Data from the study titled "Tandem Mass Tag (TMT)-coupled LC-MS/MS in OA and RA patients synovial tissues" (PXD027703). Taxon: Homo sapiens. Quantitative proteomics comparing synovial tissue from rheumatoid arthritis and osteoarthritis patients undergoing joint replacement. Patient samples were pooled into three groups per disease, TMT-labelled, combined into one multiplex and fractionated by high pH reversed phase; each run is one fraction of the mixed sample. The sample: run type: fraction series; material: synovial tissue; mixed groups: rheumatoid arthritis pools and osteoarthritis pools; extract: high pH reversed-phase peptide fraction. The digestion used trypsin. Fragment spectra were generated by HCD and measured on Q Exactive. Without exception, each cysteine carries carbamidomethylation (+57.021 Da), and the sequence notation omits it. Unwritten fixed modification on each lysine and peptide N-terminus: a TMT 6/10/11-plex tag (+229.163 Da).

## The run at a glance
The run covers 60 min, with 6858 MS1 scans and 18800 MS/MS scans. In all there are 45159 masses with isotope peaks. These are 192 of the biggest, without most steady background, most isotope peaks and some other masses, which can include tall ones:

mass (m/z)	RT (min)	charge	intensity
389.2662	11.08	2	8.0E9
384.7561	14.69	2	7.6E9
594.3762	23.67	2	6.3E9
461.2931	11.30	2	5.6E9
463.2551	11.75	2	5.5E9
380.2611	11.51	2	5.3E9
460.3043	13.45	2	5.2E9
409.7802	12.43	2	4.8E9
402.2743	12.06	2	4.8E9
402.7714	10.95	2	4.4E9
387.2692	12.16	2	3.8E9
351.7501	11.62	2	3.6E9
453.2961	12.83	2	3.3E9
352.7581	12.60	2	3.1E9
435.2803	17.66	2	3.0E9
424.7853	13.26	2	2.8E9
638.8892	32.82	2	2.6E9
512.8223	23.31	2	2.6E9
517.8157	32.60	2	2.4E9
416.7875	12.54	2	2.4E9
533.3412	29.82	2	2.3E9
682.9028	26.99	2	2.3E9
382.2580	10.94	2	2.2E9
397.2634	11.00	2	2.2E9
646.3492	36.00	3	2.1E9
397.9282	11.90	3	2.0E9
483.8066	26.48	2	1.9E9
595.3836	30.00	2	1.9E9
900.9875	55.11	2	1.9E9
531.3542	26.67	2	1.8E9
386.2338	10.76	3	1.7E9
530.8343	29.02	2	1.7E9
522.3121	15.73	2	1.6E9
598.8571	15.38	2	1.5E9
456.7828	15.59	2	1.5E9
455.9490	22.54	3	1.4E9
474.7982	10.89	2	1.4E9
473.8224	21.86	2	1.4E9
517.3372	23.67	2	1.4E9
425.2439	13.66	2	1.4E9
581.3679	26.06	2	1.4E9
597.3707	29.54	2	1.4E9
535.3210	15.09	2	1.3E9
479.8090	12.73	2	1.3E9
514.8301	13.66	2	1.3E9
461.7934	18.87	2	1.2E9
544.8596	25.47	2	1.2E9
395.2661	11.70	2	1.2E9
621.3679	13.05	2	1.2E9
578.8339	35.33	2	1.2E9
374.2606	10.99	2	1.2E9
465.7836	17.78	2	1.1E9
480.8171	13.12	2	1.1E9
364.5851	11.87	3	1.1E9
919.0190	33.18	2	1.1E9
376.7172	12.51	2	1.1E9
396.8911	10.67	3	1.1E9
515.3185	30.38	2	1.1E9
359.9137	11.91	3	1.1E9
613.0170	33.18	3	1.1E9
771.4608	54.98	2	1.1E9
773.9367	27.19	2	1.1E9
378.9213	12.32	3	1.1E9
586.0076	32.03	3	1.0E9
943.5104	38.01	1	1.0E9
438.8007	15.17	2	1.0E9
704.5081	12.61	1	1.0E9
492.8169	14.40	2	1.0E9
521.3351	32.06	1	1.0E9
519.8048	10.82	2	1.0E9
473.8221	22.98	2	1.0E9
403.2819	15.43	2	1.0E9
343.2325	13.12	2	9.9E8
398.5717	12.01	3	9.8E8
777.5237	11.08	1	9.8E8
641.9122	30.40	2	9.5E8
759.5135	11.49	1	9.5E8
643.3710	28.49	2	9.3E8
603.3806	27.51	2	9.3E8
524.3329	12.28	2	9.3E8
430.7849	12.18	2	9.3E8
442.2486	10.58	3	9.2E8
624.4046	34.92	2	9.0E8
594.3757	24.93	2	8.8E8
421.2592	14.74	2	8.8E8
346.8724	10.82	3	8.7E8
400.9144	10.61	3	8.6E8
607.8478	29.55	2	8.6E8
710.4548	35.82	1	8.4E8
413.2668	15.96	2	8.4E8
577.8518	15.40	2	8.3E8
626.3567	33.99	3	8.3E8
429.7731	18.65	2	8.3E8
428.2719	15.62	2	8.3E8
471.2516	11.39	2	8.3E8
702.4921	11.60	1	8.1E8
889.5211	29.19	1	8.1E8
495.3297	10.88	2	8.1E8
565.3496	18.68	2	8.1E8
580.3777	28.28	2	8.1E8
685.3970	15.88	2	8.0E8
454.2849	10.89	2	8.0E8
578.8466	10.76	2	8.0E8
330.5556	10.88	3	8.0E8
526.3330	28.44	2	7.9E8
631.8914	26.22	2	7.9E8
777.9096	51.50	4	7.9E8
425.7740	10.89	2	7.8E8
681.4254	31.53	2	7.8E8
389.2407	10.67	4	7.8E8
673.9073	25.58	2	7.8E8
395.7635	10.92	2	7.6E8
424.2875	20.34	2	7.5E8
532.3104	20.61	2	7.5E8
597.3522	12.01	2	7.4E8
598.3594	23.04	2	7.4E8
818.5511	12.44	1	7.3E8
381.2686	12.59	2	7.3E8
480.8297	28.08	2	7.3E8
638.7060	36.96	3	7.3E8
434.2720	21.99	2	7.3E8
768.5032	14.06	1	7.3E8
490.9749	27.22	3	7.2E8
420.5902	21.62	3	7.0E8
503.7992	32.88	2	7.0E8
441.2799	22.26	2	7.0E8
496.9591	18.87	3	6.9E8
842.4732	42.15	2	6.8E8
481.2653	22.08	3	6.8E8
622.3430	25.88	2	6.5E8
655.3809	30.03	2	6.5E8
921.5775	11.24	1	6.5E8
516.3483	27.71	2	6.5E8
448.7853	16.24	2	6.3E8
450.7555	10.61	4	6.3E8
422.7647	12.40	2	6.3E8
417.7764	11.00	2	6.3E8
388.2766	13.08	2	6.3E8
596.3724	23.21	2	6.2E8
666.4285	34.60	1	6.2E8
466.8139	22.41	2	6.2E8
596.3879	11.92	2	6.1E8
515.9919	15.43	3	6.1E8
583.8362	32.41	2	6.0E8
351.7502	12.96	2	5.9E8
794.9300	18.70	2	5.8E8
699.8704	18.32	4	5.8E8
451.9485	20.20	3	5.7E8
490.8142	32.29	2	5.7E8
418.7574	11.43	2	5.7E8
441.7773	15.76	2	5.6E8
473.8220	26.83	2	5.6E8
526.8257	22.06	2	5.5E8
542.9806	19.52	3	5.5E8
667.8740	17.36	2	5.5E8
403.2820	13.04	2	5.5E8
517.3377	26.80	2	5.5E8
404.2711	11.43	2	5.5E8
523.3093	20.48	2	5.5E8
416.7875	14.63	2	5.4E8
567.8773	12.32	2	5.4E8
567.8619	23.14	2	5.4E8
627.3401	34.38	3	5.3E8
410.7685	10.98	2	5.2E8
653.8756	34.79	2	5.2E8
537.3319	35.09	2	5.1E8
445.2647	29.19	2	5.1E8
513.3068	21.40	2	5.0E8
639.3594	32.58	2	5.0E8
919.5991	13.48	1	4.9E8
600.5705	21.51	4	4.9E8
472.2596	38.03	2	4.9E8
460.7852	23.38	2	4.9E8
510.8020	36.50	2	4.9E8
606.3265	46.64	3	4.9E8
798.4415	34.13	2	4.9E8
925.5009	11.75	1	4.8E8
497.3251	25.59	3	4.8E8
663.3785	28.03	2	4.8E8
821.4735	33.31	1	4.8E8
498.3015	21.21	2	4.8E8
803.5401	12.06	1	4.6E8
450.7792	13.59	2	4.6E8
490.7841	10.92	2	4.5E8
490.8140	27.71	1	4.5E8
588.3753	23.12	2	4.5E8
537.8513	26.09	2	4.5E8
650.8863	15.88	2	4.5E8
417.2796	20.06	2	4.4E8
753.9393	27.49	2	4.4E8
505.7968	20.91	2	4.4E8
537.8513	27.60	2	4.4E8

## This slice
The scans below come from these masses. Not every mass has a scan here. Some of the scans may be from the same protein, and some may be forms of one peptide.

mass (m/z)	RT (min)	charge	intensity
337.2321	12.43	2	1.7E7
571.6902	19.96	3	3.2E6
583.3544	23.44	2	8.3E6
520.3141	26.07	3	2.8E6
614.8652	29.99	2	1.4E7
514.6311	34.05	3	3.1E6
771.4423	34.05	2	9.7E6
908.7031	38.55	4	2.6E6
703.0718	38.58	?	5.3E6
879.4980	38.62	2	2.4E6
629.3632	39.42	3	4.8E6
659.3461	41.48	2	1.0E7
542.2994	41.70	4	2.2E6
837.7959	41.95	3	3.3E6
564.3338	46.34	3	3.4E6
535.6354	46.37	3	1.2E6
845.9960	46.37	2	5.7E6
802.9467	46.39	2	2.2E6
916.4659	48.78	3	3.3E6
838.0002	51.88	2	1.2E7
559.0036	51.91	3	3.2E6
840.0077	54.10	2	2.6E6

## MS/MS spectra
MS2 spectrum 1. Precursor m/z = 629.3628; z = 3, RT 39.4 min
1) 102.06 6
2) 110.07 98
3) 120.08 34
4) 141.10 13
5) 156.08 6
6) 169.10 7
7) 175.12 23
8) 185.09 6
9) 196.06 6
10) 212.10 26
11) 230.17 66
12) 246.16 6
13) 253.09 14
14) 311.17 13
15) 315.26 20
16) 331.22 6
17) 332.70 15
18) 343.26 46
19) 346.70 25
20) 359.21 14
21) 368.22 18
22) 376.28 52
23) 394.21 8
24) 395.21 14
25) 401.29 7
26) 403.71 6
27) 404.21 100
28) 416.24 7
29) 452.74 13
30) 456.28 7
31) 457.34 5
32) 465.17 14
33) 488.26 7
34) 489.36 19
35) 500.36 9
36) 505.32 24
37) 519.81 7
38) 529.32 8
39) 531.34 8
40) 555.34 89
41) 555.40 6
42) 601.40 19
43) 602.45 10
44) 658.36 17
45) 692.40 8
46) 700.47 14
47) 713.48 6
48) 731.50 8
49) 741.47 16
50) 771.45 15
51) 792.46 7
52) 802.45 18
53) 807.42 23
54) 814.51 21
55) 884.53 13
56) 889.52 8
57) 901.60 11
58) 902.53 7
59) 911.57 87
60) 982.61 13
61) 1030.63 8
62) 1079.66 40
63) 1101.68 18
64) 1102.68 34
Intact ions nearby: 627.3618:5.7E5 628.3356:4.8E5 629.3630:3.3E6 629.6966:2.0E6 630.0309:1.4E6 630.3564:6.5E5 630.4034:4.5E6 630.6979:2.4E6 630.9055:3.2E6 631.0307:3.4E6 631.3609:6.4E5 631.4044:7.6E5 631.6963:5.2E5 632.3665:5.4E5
Marked peaks:
175.12 y1
401.29 y3
500.36 y4
601.40 y5
700.47 y6
814.51 y7
911.57 y8
456.28 y8(2+)
982.61 y9
1079.66 y10
343.26 b1
555.34 b3
692.40 b4
346.70 b4(2+)
807.42 b5
404.21 b5(2+)
452.74 b6(2+)
488.26 b7(2+)
395.21 b5-18(2+)
315.26 a1
141.10 int(PA-28)
169.10 int(PA)
212.10 int(PN)
253.09 int(DH)
311.17 int(PNV)
465.17 int(PDHD)
110.07 immonium H
230.17 whole tag
Match: IPDHDPAPNVTVLLR (confidence 0.99)
From: Ribosome-binding protein 1 (RRBP1, Q9P2E9)

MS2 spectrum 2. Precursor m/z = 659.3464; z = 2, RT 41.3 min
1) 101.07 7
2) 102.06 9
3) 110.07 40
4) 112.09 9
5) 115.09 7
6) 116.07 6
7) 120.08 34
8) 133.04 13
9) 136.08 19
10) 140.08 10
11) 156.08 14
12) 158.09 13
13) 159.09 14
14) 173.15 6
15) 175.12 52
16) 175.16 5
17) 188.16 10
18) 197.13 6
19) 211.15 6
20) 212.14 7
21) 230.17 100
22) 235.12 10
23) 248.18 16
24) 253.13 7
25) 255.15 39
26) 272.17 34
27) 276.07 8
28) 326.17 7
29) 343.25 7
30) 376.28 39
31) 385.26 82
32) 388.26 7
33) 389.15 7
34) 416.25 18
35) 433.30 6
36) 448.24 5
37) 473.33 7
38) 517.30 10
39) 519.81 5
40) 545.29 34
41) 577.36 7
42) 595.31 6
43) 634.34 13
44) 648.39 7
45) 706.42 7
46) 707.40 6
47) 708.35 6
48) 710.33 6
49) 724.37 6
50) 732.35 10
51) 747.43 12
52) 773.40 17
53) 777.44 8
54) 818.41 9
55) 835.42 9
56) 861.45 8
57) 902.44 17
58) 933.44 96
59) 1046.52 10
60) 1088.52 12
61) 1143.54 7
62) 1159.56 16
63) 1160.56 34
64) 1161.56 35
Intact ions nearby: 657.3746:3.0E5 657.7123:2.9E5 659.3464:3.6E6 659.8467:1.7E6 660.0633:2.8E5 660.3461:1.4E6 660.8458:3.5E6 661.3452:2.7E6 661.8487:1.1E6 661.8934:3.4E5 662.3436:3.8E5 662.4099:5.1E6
Marked peaks:
175.12 y1
272.17 y2
385.26 y3
773.40 y6
902.44 y7
416.25 b1
545.29 b2
818.41 b4
933.44 b5
1046.52 b6
158.09 y1-17
255.15 y2-17
388.26 a1
517.30 a2
211.15 int(IP)
276.07 int(CD)
326.17 int(DIP)
389.15 int(LCD)
102.06 immonium E
112.09 immonium R-17
133.04 immonium C(cam)
159.09 immonium W
230.17 whole tag
Match: WELCDIPR (confidence 0.99)
From: Plasminogen (PLG, P00747)

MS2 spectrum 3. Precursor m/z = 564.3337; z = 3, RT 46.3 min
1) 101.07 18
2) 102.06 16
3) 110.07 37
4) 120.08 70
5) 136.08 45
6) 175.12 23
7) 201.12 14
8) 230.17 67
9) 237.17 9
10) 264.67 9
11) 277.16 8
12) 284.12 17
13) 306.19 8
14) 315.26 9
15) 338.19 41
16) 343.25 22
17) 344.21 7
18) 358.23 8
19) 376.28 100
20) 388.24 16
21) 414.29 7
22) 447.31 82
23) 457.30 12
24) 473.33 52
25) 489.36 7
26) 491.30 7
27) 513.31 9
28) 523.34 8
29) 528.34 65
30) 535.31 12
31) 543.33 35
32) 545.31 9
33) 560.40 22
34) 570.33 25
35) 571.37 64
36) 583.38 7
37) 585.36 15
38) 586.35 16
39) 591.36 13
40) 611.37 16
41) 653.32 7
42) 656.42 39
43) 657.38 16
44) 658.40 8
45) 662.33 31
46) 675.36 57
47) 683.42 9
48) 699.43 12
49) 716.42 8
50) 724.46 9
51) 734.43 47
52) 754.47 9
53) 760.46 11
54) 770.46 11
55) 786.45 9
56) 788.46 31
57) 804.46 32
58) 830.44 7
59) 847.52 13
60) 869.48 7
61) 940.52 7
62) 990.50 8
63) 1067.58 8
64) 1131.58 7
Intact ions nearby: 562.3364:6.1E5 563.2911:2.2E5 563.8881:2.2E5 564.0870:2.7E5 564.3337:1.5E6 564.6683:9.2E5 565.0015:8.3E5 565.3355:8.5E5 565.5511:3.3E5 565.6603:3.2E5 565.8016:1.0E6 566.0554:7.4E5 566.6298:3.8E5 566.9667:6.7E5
Marked peaks:
376.28 y1
447.31 y2
560.40 y3
804.46 y5
343.25 b1
528.34 b3
788.46 b5
658.40 y4-17
786.45 y5-18
611.37 b4-64
724.46 b5-64
315.26 a1
760.46 a5
101.07 immonium Q
102.06 immonium E
230.17 whole tag
Match: LGQM(ox)LVEDIAK (confidence 0.99)
From: Glutathione hydrolase 5 proenzyme (GGT5, P36269)

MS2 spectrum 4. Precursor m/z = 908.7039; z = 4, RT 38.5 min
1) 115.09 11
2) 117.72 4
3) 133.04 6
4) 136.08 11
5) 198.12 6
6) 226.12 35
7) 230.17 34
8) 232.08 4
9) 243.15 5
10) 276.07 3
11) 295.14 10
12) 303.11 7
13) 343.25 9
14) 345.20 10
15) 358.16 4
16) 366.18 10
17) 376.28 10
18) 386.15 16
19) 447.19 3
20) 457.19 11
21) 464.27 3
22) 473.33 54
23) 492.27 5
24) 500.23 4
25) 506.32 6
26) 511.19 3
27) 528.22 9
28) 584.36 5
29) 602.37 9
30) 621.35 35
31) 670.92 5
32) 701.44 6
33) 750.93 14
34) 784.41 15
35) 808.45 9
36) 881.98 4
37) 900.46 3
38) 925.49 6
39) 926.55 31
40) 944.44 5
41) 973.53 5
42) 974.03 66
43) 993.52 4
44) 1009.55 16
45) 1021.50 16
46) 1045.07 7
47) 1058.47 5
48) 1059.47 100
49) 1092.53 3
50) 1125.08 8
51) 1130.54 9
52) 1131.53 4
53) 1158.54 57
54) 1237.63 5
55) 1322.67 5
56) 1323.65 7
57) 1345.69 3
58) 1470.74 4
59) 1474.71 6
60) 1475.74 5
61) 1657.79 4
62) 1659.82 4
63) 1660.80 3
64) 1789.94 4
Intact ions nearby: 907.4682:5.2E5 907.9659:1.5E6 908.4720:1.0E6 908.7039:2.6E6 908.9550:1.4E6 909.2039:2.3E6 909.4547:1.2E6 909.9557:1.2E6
Marked peaks:
376.28 y1
473.33 y2
602.37 y3
701.44 y4
926.55 y6
670.92 y8(2+)
750.93 y9(2+)
808.45 y10(2+)
881.98 y11(2+)
925.49 y12(2+)
974.03 y13(2+)
1009.55 y14(2+)
1045.07 y15(2+)
1125.08 y16(2+)
1237.63 y18(2+)
343.25 b1
506.32 b2
621.35 b3
784.41 b4
944.44 b5
1059.47 b6
1158.54 b7
584.36 y3-18
1130.54 a7
198.12 int(PQ-28)
226.12 int(PQ)
232.08 int(CA)
276.07 int(CD)
303.11 int(CAA)
386.15 int(PQC)
447.19 int(PSFD)
457.19 int(PQCA)
528.22 int(PQCAA)
133.04 immonium C(cam)
136.08 immonium Y
230.17 whole tag
Match: LYDYCDVPQCAAPSFDCGKPQVEPK (confidence 0.99)
From: Plasminogen (PLG, P00747)

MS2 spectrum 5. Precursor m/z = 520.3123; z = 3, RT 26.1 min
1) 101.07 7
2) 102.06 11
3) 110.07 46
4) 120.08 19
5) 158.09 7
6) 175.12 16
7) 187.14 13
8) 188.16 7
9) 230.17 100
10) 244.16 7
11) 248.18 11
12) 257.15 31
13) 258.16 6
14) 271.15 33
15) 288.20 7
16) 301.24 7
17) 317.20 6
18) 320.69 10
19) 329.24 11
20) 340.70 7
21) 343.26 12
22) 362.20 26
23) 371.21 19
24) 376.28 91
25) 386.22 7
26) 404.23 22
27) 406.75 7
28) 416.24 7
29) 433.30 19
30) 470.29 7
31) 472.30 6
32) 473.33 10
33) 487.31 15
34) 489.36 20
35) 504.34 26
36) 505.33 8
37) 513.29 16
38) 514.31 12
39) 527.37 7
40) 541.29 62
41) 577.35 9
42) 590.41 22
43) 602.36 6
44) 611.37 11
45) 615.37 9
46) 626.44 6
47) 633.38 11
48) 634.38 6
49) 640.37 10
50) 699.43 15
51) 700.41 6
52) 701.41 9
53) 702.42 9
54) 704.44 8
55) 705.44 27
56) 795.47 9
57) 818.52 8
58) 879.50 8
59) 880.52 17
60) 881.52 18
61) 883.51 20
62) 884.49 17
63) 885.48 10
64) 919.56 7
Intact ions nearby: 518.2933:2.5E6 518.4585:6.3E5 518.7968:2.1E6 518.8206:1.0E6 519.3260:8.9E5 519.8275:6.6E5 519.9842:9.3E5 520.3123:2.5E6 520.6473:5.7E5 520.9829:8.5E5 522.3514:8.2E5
Marked peaks:
376.28 y1
489.36 y2
590.41 y3
705.44 y4
818.52 y5
317.20 b1
404.23 b2
541.29 b3
271.15 b3(2+)
640.37 b4
320.69 b4(2+)
371.21 b5(2+)
386.22 b2-18
362.20 b5-18(2+)
513.29 a3
514.31 precursor-18(3+)
110.07 immonium H
230.17 whole tag
Match: SSHVTIDTLK (confidence 0.99)
From: Melanotransferrin (MELTF, P08582)

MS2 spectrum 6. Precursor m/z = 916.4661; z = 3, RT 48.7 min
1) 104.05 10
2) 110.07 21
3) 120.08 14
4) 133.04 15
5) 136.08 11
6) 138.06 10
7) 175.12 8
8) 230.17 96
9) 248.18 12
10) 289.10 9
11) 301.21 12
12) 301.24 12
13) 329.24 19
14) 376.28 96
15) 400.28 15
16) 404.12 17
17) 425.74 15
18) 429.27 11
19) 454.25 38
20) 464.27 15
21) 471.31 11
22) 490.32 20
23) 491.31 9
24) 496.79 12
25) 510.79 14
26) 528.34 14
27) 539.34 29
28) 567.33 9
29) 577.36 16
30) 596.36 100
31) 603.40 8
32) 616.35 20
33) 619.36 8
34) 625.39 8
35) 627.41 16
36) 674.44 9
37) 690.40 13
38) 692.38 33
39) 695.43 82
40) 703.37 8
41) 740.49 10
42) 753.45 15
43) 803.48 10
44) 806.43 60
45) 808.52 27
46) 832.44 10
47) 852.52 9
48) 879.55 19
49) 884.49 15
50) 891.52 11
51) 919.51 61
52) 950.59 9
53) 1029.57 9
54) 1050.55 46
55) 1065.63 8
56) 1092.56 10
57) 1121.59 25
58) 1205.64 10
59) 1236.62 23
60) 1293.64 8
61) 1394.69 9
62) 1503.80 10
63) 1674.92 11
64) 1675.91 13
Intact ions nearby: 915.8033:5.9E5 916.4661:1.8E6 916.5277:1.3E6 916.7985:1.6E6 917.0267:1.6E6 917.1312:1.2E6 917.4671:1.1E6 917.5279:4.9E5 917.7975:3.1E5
Marked peaks:
376.28 y1
539.34 y2
596.36 y3
695.43 y4
808.52 y5
879.55 y6
950.59 y7
1065.63 y8
301.21 b1
464.27 b2
577.36 b3
692.38 b4
806.43 b5
919.51 b6
1050.55 b7
1121.59 b8
1236.62 b9
1293.64 b10
1394.69 b11
891.52 a6
289.10 int(CQ)
404.12 int(CQD)
104.05 immonium M
133.04 immonium C(cam)
136.08 immonium Y
230.17 whole tag
Match: AYIDNLMADGTCQDAAIVGYK (confidence 0.99)
From: Profilin-1 (PFN1, P07737)

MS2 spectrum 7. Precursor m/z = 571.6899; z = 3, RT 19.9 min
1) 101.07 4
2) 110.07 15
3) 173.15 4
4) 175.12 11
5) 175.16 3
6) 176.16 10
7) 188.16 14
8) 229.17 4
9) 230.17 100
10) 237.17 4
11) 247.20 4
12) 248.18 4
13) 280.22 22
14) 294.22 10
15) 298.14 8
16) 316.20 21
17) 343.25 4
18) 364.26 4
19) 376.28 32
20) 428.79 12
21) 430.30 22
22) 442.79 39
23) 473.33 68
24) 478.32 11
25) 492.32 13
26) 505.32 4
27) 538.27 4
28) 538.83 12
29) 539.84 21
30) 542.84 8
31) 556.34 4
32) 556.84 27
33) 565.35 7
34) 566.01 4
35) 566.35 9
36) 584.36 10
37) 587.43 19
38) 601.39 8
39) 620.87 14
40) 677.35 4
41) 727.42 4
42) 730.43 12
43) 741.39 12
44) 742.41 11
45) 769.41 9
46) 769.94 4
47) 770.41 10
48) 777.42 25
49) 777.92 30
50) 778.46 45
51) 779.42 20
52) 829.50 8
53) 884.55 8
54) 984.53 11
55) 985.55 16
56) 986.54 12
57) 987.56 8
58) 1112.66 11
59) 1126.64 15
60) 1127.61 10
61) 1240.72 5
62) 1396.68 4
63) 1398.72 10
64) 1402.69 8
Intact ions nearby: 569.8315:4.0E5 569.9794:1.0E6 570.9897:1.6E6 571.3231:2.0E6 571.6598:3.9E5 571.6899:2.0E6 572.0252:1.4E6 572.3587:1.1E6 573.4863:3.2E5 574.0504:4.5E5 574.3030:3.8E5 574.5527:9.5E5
Marked peaks:
376.28 y1
473.33 y2
237.17 y2(2+)
601.39 y3
730.43 y4
829.50 y5
1126.64 y8
587.43 b1
294.22 b1(2+)
442.79 b4(2+)
492.32 b5(2+)
1112.66 b6
556.84 b6(2+)
1240.72 b7
620.87 b7(2+)
584.36 y3-17
566.01 precursor-17(3+)
298.14 int(PAE)
101.07 immonium Q
230.17 whole tag
566.35 precursor-17(3+) M+1
Match: KPAEVEQPK (confidence 0.99)
From: Triadin (TRDN, Q13061)

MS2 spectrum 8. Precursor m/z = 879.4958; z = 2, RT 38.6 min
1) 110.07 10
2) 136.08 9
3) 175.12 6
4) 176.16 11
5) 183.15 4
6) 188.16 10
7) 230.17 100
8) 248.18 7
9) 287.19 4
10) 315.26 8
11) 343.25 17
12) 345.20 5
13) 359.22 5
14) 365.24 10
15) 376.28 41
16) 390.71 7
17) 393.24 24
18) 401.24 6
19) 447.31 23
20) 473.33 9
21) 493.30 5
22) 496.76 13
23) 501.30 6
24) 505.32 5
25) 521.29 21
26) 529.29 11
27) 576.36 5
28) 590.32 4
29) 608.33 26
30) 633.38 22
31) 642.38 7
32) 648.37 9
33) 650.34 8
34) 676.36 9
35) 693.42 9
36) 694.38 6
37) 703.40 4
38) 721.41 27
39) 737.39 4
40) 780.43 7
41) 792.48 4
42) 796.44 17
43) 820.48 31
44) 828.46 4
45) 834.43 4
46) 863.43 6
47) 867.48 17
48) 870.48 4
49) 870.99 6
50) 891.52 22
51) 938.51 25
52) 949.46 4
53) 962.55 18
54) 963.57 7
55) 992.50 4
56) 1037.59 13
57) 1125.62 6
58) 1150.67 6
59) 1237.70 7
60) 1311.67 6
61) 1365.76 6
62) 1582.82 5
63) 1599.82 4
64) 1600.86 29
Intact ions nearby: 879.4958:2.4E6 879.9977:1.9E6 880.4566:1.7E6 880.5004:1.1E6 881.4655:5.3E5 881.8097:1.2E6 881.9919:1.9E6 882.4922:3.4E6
Marked peaks:
376.28 y1
447.31 y2
576.36 y3
633.38 y4
796.44 y5
867.48 y6
938.51 y7
1037.59 y8
1150.67 y9
1237.70 y10
1365.76 y11
393.24 b1
521.29 b2
608.33 b3
721.41 b4
820.48 b5
891.52 b6
962.55 b7
1125.62 b8
590.32 b3-18
703.40 b4-18
365.24 a1
493.30 a2
693.42 a4
870.99 precursor-17(2+)
136.08 immonium Y
230.17 whole tag
Match: YQSLVAAYGEAK (confidence 0.99)
From: Myomesin-2 (MYOM2, P54296)

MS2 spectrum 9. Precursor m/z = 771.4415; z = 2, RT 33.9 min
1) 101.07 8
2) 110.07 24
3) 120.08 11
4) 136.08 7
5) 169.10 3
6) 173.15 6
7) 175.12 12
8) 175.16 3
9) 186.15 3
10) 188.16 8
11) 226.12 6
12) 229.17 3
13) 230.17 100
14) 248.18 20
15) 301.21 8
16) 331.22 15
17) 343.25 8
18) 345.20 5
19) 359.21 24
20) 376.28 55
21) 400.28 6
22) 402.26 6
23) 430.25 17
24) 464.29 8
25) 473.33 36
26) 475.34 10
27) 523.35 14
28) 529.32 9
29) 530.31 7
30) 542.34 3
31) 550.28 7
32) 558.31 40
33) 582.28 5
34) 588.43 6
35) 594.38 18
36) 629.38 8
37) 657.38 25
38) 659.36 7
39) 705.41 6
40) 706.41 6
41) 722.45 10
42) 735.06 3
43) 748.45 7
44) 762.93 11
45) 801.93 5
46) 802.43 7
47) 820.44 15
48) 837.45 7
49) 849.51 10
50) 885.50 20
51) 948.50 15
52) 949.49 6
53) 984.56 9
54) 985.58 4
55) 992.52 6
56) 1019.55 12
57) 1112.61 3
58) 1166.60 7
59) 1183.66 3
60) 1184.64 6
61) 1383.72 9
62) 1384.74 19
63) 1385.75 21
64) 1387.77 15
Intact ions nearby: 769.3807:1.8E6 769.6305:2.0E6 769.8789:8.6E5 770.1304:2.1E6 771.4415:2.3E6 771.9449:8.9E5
Marked peaks:
376.28 y1
523.35 y2
594.38 y3
722.45 y4
885.50 y5
984.56 y6
1112.61 y7
1183.66 y8
359.21 b1
430.25 b2
558.31 b3
657.38 b4
820.44 b5
948.50 b6
1019.55 b7
1166.60 b8
705.41 y4-17
802.43 b5-18
331.22 a1
402.26 a2
530.31 a3
629.38 a4
762.93 precursor-17(2+)
101.07 immonium Q
120.08 immonium F
136.08 immonium Y
230.17 whole tag
Match: EAQVYQAFK (confidence 0.99)
From: Succinate--CoA ligase [GDP-forming] subunit beta, mitochondrial (SUCLG2, Q96I99)

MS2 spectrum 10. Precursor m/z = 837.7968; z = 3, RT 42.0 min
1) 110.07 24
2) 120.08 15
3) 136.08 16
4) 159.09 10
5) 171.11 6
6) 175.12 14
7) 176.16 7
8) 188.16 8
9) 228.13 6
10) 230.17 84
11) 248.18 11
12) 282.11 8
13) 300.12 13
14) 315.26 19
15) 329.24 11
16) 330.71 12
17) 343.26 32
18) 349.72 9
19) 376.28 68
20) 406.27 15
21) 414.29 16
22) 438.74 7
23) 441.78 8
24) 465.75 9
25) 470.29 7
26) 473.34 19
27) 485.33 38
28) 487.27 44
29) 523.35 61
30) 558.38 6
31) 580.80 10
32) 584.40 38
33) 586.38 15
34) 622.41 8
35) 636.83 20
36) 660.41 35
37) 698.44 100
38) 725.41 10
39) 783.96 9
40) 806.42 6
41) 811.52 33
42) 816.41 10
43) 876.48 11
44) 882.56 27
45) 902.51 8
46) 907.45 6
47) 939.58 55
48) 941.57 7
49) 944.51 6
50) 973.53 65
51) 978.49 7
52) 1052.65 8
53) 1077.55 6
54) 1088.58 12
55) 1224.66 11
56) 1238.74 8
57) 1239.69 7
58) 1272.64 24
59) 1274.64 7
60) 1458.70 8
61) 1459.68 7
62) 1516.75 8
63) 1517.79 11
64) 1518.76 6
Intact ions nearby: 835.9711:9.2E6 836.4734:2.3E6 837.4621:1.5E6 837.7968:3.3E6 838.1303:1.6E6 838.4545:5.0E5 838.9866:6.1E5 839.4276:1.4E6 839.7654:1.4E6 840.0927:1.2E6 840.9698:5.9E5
Marked peaks:
376.28 y1
523.35 y2
660.41 y3
330.71 y3(2+)
876.48 y5
438.74 y5(2+)
973.53 y6
487.27 y6(2+)
1272.64 y9
636.83 y9(2+)
1458.70 y11
343.26 b1
414.29 b2
485.33 b3
584.40 b4
698.44 b5
811.52 b6
882.56 b7
939.58 b8
1238.74 b11
315.26 a1
171.11 int(AV)
228.13 int(NL)
282.11 int(PSD-18)
300.12 int(PSD)
110.07 immonium H
120.08 immonium F
230.17 whole tag
Match: IAAVNLAGIGEPSDPSEHFK at M+1 (confidence 0.99)
From: Myomesin-2 (MYOM2, P54296)

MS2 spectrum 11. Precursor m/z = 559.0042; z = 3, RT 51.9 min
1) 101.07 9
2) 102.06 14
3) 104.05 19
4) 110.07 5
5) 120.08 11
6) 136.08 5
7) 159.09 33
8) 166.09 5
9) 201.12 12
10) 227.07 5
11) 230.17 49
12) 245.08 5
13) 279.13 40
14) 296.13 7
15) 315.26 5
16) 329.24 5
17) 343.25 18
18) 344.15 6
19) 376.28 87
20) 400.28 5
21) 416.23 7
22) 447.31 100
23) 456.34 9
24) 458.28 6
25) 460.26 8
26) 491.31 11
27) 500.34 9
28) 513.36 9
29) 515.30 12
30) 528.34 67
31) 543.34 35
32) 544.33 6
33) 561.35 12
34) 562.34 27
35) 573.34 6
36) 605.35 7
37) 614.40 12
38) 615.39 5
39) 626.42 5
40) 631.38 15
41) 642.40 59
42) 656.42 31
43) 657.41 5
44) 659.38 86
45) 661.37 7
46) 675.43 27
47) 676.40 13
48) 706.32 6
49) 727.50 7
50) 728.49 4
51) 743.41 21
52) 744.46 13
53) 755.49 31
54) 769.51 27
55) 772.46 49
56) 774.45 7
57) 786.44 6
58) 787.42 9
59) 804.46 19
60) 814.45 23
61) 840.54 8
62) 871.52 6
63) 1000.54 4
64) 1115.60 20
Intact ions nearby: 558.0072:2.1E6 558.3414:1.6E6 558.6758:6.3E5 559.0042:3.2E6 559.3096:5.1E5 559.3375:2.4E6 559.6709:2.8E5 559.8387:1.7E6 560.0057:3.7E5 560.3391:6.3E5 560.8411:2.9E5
Relative to scan 3, this peptide measures about 15.99 Da lighter. Shared peaks include scan 3's b1, b3, y1, y2 and y5. Shifted by that mass: that scan's b5 to 772.46.
Marked peaks:
376.28 y1
447.31 y2
675.43 y4
804.46 y5
343.25 b1
400.28 b2
528.34 b3
659.38 b4
772.46 b5
1115.60 b8
657.41 y4-18
315.26 a1
500.34 a3
631.38 a4
744.46 a5
227.07 int(ED-18)
245.08 int(ED)
344.15 int(VED)
101.07 immonium Q
102.06 immonium E
104.05 immonium M
230.17 whole tag
Match: LGQMLVEDIAK (confidence 0.99)
From: Glutathione hydrolase 5 proenzyme (GGT5, P36269)

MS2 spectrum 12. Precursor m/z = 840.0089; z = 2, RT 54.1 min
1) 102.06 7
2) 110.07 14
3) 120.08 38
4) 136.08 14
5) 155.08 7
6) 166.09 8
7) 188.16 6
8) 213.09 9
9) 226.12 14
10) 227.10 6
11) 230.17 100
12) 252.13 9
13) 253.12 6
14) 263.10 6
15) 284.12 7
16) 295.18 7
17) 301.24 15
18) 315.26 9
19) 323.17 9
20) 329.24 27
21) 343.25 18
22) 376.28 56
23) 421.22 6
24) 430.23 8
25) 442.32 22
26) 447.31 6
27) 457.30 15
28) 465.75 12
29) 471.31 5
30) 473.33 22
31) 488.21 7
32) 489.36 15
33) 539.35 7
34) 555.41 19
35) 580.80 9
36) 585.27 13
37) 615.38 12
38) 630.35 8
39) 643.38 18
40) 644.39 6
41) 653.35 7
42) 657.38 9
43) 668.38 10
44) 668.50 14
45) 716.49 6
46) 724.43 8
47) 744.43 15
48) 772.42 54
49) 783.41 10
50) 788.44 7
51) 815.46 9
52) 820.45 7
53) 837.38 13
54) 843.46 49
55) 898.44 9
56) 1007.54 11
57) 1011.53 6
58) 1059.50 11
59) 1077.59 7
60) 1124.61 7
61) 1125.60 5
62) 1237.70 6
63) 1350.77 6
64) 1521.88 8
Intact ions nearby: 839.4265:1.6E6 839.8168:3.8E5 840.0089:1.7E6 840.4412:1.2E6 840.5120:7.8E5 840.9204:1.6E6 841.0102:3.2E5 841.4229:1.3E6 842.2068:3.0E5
Marked peaks:
376.28 y1
539.35 y2
668.38 y3
783.41 y4
898.44 y5
1011.53 y6
1124.61 y7
1237.70 y8
1350.77 y9
329.24 b1
442.32 b2
555.41 b3
668.50 b4
301.24 a1
102.06 immonium E
136.08 immonium Y
230.17 whole tag
Match: VLLLIDDEYK (confidence 0.99)
From: ER membrane protein complex subunit 1 (EMC1, Q8N766)

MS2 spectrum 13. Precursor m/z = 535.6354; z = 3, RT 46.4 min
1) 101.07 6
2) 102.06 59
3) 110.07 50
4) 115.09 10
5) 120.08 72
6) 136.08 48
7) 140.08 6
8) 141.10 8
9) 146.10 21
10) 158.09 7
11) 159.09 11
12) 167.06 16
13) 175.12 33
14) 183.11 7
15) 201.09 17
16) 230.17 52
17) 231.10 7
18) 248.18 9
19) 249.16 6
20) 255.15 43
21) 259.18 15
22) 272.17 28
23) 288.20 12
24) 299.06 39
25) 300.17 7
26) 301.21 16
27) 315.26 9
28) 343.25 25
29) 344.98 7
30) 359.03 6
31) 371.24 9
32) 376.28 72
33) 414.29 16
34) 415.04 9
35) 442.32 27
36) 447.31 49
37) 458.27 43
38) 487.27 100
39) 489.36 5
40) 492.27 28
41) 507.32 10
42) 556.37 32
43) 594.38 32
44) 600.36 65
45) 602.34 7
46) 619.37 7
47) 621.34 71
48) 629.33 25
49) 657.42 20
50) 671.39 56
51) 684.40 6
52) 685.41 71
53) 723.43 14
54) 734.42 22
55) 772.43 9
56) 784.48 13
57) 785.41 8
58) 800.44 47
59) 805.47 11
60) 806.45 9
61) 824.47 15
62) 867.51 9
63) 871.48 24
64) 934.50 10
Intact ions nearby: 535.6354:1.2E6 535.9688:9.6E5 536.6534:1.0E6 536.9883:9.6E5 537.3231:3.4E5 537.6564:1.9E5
Marked peaks:
175.12 y1
272.17 y2
371.24 y3
458.27 y4
621.34 y5
734.42 y6
805.47 y7
934.50 y8
301.21 b1
487.27 b3
600.36 b4
671.39 b5
800.44 b6
871.48 b7
158.09 y1-17
255.15 y2-17
102.06 immonium E
136.08 immonium Y
230.17 whole tag
Match: AADIAEALYSVPR (confidence 0.99)
From: Transcription factor COE2 (EBF2, Q9HAK2) (or a close relative)

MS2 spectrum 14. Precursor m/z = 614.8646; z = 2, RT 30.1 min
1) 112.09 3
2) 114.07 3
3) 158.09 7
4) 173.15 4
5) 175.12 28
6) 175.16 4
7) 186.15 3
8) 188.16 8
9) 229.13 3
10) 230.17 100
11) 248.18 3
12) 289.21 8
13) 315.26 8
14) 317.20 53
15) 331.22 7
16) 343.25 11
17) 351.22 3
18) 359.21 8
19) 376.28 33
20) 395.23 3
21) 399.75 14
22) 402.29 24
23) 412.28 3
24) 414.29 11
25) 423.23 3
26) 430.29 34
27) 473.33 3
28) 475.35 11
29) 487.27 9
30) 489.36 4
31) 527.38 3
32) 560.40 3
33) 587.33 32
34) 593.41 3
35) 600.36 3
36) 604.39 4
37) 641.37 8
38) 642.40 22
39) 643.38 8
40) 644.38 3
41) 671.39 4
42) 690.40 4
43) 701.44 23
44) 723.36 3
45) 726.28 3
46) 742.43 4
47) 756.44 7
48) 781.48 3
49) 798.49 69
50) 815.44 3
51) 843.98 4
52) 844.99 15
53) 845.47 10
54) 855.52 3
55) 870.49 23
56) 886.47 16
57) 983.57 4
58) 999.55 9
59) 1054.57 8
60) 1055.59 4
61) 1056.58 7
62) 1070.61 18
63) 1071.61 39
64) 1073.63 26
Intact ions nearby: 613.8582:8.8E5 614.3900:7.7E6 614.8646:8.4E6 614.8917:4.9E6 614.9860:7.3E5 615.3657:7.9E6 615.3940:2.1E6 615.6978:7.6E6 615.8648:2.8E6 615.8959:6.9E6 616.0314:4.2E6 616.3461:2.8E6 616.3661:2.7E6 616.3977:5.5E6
Marked peaks:
175.12 y1
587.33 y6
815.44 y8
886.47 y9
343.25 b1
414.29 b2
527.38 b3
642.40 b4
756.44 b5
870.49 b7
983.57 b8
158.09 y1-17
229.13 y2-17
315.26 a1
112.09 immonium R-17
230.17 whole tag
Match: LALDNGGLAR (confidence 0.99)
From: Inter-alpha-trypsin inhibitor heavy chain H4 (ITIH4, Q14624)

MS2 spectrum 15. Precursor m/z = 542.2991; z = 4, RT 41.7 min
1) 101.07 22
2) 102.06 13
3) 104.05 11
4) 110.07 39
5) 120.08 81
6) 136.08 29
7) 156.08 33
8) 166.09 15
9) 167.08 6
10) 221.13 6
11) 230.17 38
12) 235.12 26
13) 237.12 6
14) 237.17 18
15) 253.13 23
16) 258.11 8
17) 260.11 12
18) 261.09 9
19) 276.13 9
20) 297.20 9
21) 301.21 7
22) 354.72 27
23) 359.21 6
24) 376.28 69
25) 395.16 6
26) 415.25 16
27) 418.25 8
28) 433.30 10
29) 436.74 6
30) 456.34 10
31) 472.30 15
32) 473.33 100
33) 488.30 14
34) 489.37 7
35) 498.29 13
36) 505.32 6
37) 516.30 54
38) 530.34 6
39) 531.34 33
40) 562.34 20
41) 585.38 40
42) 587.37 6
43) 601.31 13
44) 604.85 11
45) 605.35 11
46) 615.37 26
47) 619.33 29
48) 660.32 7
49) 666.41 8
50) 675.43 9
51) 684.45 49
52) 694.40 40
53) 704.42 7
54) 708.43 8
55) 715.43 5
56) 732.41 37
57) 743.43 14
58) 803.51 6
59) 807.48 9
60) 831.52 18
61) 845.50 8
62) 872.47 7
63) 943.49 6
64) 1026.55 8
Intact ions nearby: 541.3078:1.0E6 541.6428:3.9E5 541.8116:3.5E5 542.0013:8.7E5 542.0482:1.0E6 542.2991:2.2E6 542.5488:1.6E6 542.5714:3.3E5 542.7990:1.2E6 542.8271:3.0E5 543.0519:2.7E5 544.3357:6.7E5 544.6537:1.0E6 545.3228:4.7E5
Marked peaks:
376.28 y1
473.33 y2
237.17 y2(2+)
301.21 b1
415.25 b2
516.30 b3
615.37 b4
743.43 b5
872.47 b6
498.29 b3-18
1026.55 b8-18
488.30 a3
587.37 a4
715.43 a5
101.07 immonium Q
102.06 immonium E
104.05 immonium M
120.08 immonium F
230.17 whole tag
Match: ANTVQEATFQMELPK at M+1 (confidence 0.99)
From: Inter-alpha-trypsin inhibitor heavy chain H4 (ITIH4, Q14624)

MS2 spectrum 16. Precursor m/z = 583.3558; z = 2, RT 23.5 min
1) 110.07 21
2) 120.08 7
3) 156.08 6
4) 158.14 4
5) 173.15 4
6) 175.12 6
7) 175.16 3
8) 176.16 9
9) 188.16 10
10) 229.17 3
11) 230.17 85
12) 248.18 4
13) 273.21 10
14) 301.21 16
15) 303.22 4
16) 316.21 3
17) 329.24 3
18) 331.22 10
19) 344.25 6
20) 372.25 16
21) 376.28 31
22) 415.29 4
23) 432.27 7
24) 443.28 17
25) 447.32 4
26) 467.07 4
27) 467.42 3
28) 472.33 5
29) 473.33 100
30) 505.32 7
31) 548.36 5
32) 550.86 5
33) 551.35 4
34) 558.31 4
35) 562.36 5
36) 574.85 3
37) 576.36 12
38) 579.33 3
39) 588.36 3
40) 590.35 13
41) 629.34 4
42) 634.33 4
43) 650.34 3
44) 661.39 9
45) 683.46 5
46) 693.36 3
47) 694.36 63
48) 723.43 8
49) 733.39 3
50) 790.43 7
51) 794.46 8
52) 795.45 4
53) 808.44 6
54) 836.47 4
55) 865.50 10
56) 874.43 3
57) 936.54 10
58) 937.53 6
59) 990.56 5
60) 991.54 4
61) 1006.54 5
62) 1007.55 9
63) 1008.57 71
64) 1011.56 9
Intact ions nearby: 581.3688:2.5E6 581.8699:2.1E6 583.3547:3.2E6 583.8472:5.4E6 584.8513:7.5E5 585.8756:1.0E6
Marked peaks:
376.28 y1
505.32 y2
576.36 y3
723.43 y4
794.46 y5
865.50 y6
301.21 b1
372.25 b2
443.28 b3
590.35 b4
661.39 b5
790.43 b6
273.21 a1
344.25 a2
415.29 a3
562.36 a4
574.85 precursor-17(2+)
120.08 immonium F
230.17 whole tag
Match: AAAFAEK (confidence 0.99)
From: Myomesin-2 (MYOM2, P54296) (or a close relative)

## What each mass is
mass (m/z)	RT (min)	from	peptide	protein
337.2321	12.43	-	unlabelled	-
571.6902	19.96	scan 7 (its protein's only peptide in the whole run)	KPAEVEQPK	TRDN (rests on one peptide)
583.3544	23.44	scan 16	AAAFAEK	MYOM2 (or a close relative)
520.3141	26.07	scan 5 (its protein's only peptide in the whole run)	SSHVTIDTLK	MELTF (rests on one peptide)
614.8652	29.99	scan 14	LALDNGGLAR	ITIH4
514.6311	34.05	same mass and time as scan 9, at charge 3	EAQVYQAFK	SUCLG2
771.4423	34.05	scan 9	EAQVYQAFK	SUCLG2
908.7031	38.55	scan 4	LYDYCDVPQCAAPSFDCGKPQVEPK	PLG
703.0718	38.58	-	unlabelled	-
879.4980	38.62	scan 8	YQSLVAAYGEAK	MYOM2
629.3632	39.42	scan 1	IPDHDPAPNVTVLLR	RRBP1
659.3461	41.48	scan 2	WELCDIPR	PLG
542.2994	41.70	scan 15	ANTVQEATFQMELPK at M+1	ITIH4
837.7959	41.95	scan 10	IAAVNLAGIGEPSDPSEHFK at M+1	MYOM2
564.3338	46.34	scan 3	LGQM(ox)LVEDIAK	GGT5
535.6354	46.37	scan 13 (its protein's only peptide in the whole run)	AADIAEALYSVPR	EBF2 (or a close relative) (rests on one peptide)
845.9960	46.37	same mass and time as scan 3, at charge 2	LGQM(ox)LVEDIAK	GGT5
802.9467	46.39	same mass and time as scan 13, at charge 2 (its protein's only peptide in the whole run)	AADIAEALYSVPR	EBF2 (or a close relative) (rests on one peptide)
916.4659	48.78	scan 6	AYIDNLMADGTCQDAAIVGYK	PFN1
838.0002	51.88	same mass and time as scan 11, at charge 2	LGQMLVEDIAK	GGT5
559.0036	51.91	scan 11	LGQMLVEDIAK	GGT5
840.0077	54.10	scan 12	VLLLIDDEYK	EMC1

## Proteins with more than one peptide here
- Scans 2 and 4: 2 peptides of Plasminogen (PLG, P00747). These scans cover residues 254-261 and 551-575 of its 810 residues.
- Scans 8, 10 and 16: 3 peptides of Myomesin-2 (MYOM2, P54296). These scans cover residues 89-100, 785-804 and 1335-1341 of its 1465 residues. 1 of the peptides could also come from a close relative.
- Scans 14 and 15: 2 peptides of Inter-alpha-trypsin inhibitor heavy chain H4 (ITIH4, Q14624). These scans cover residues 61-75 and 429-438 of its 930 residues.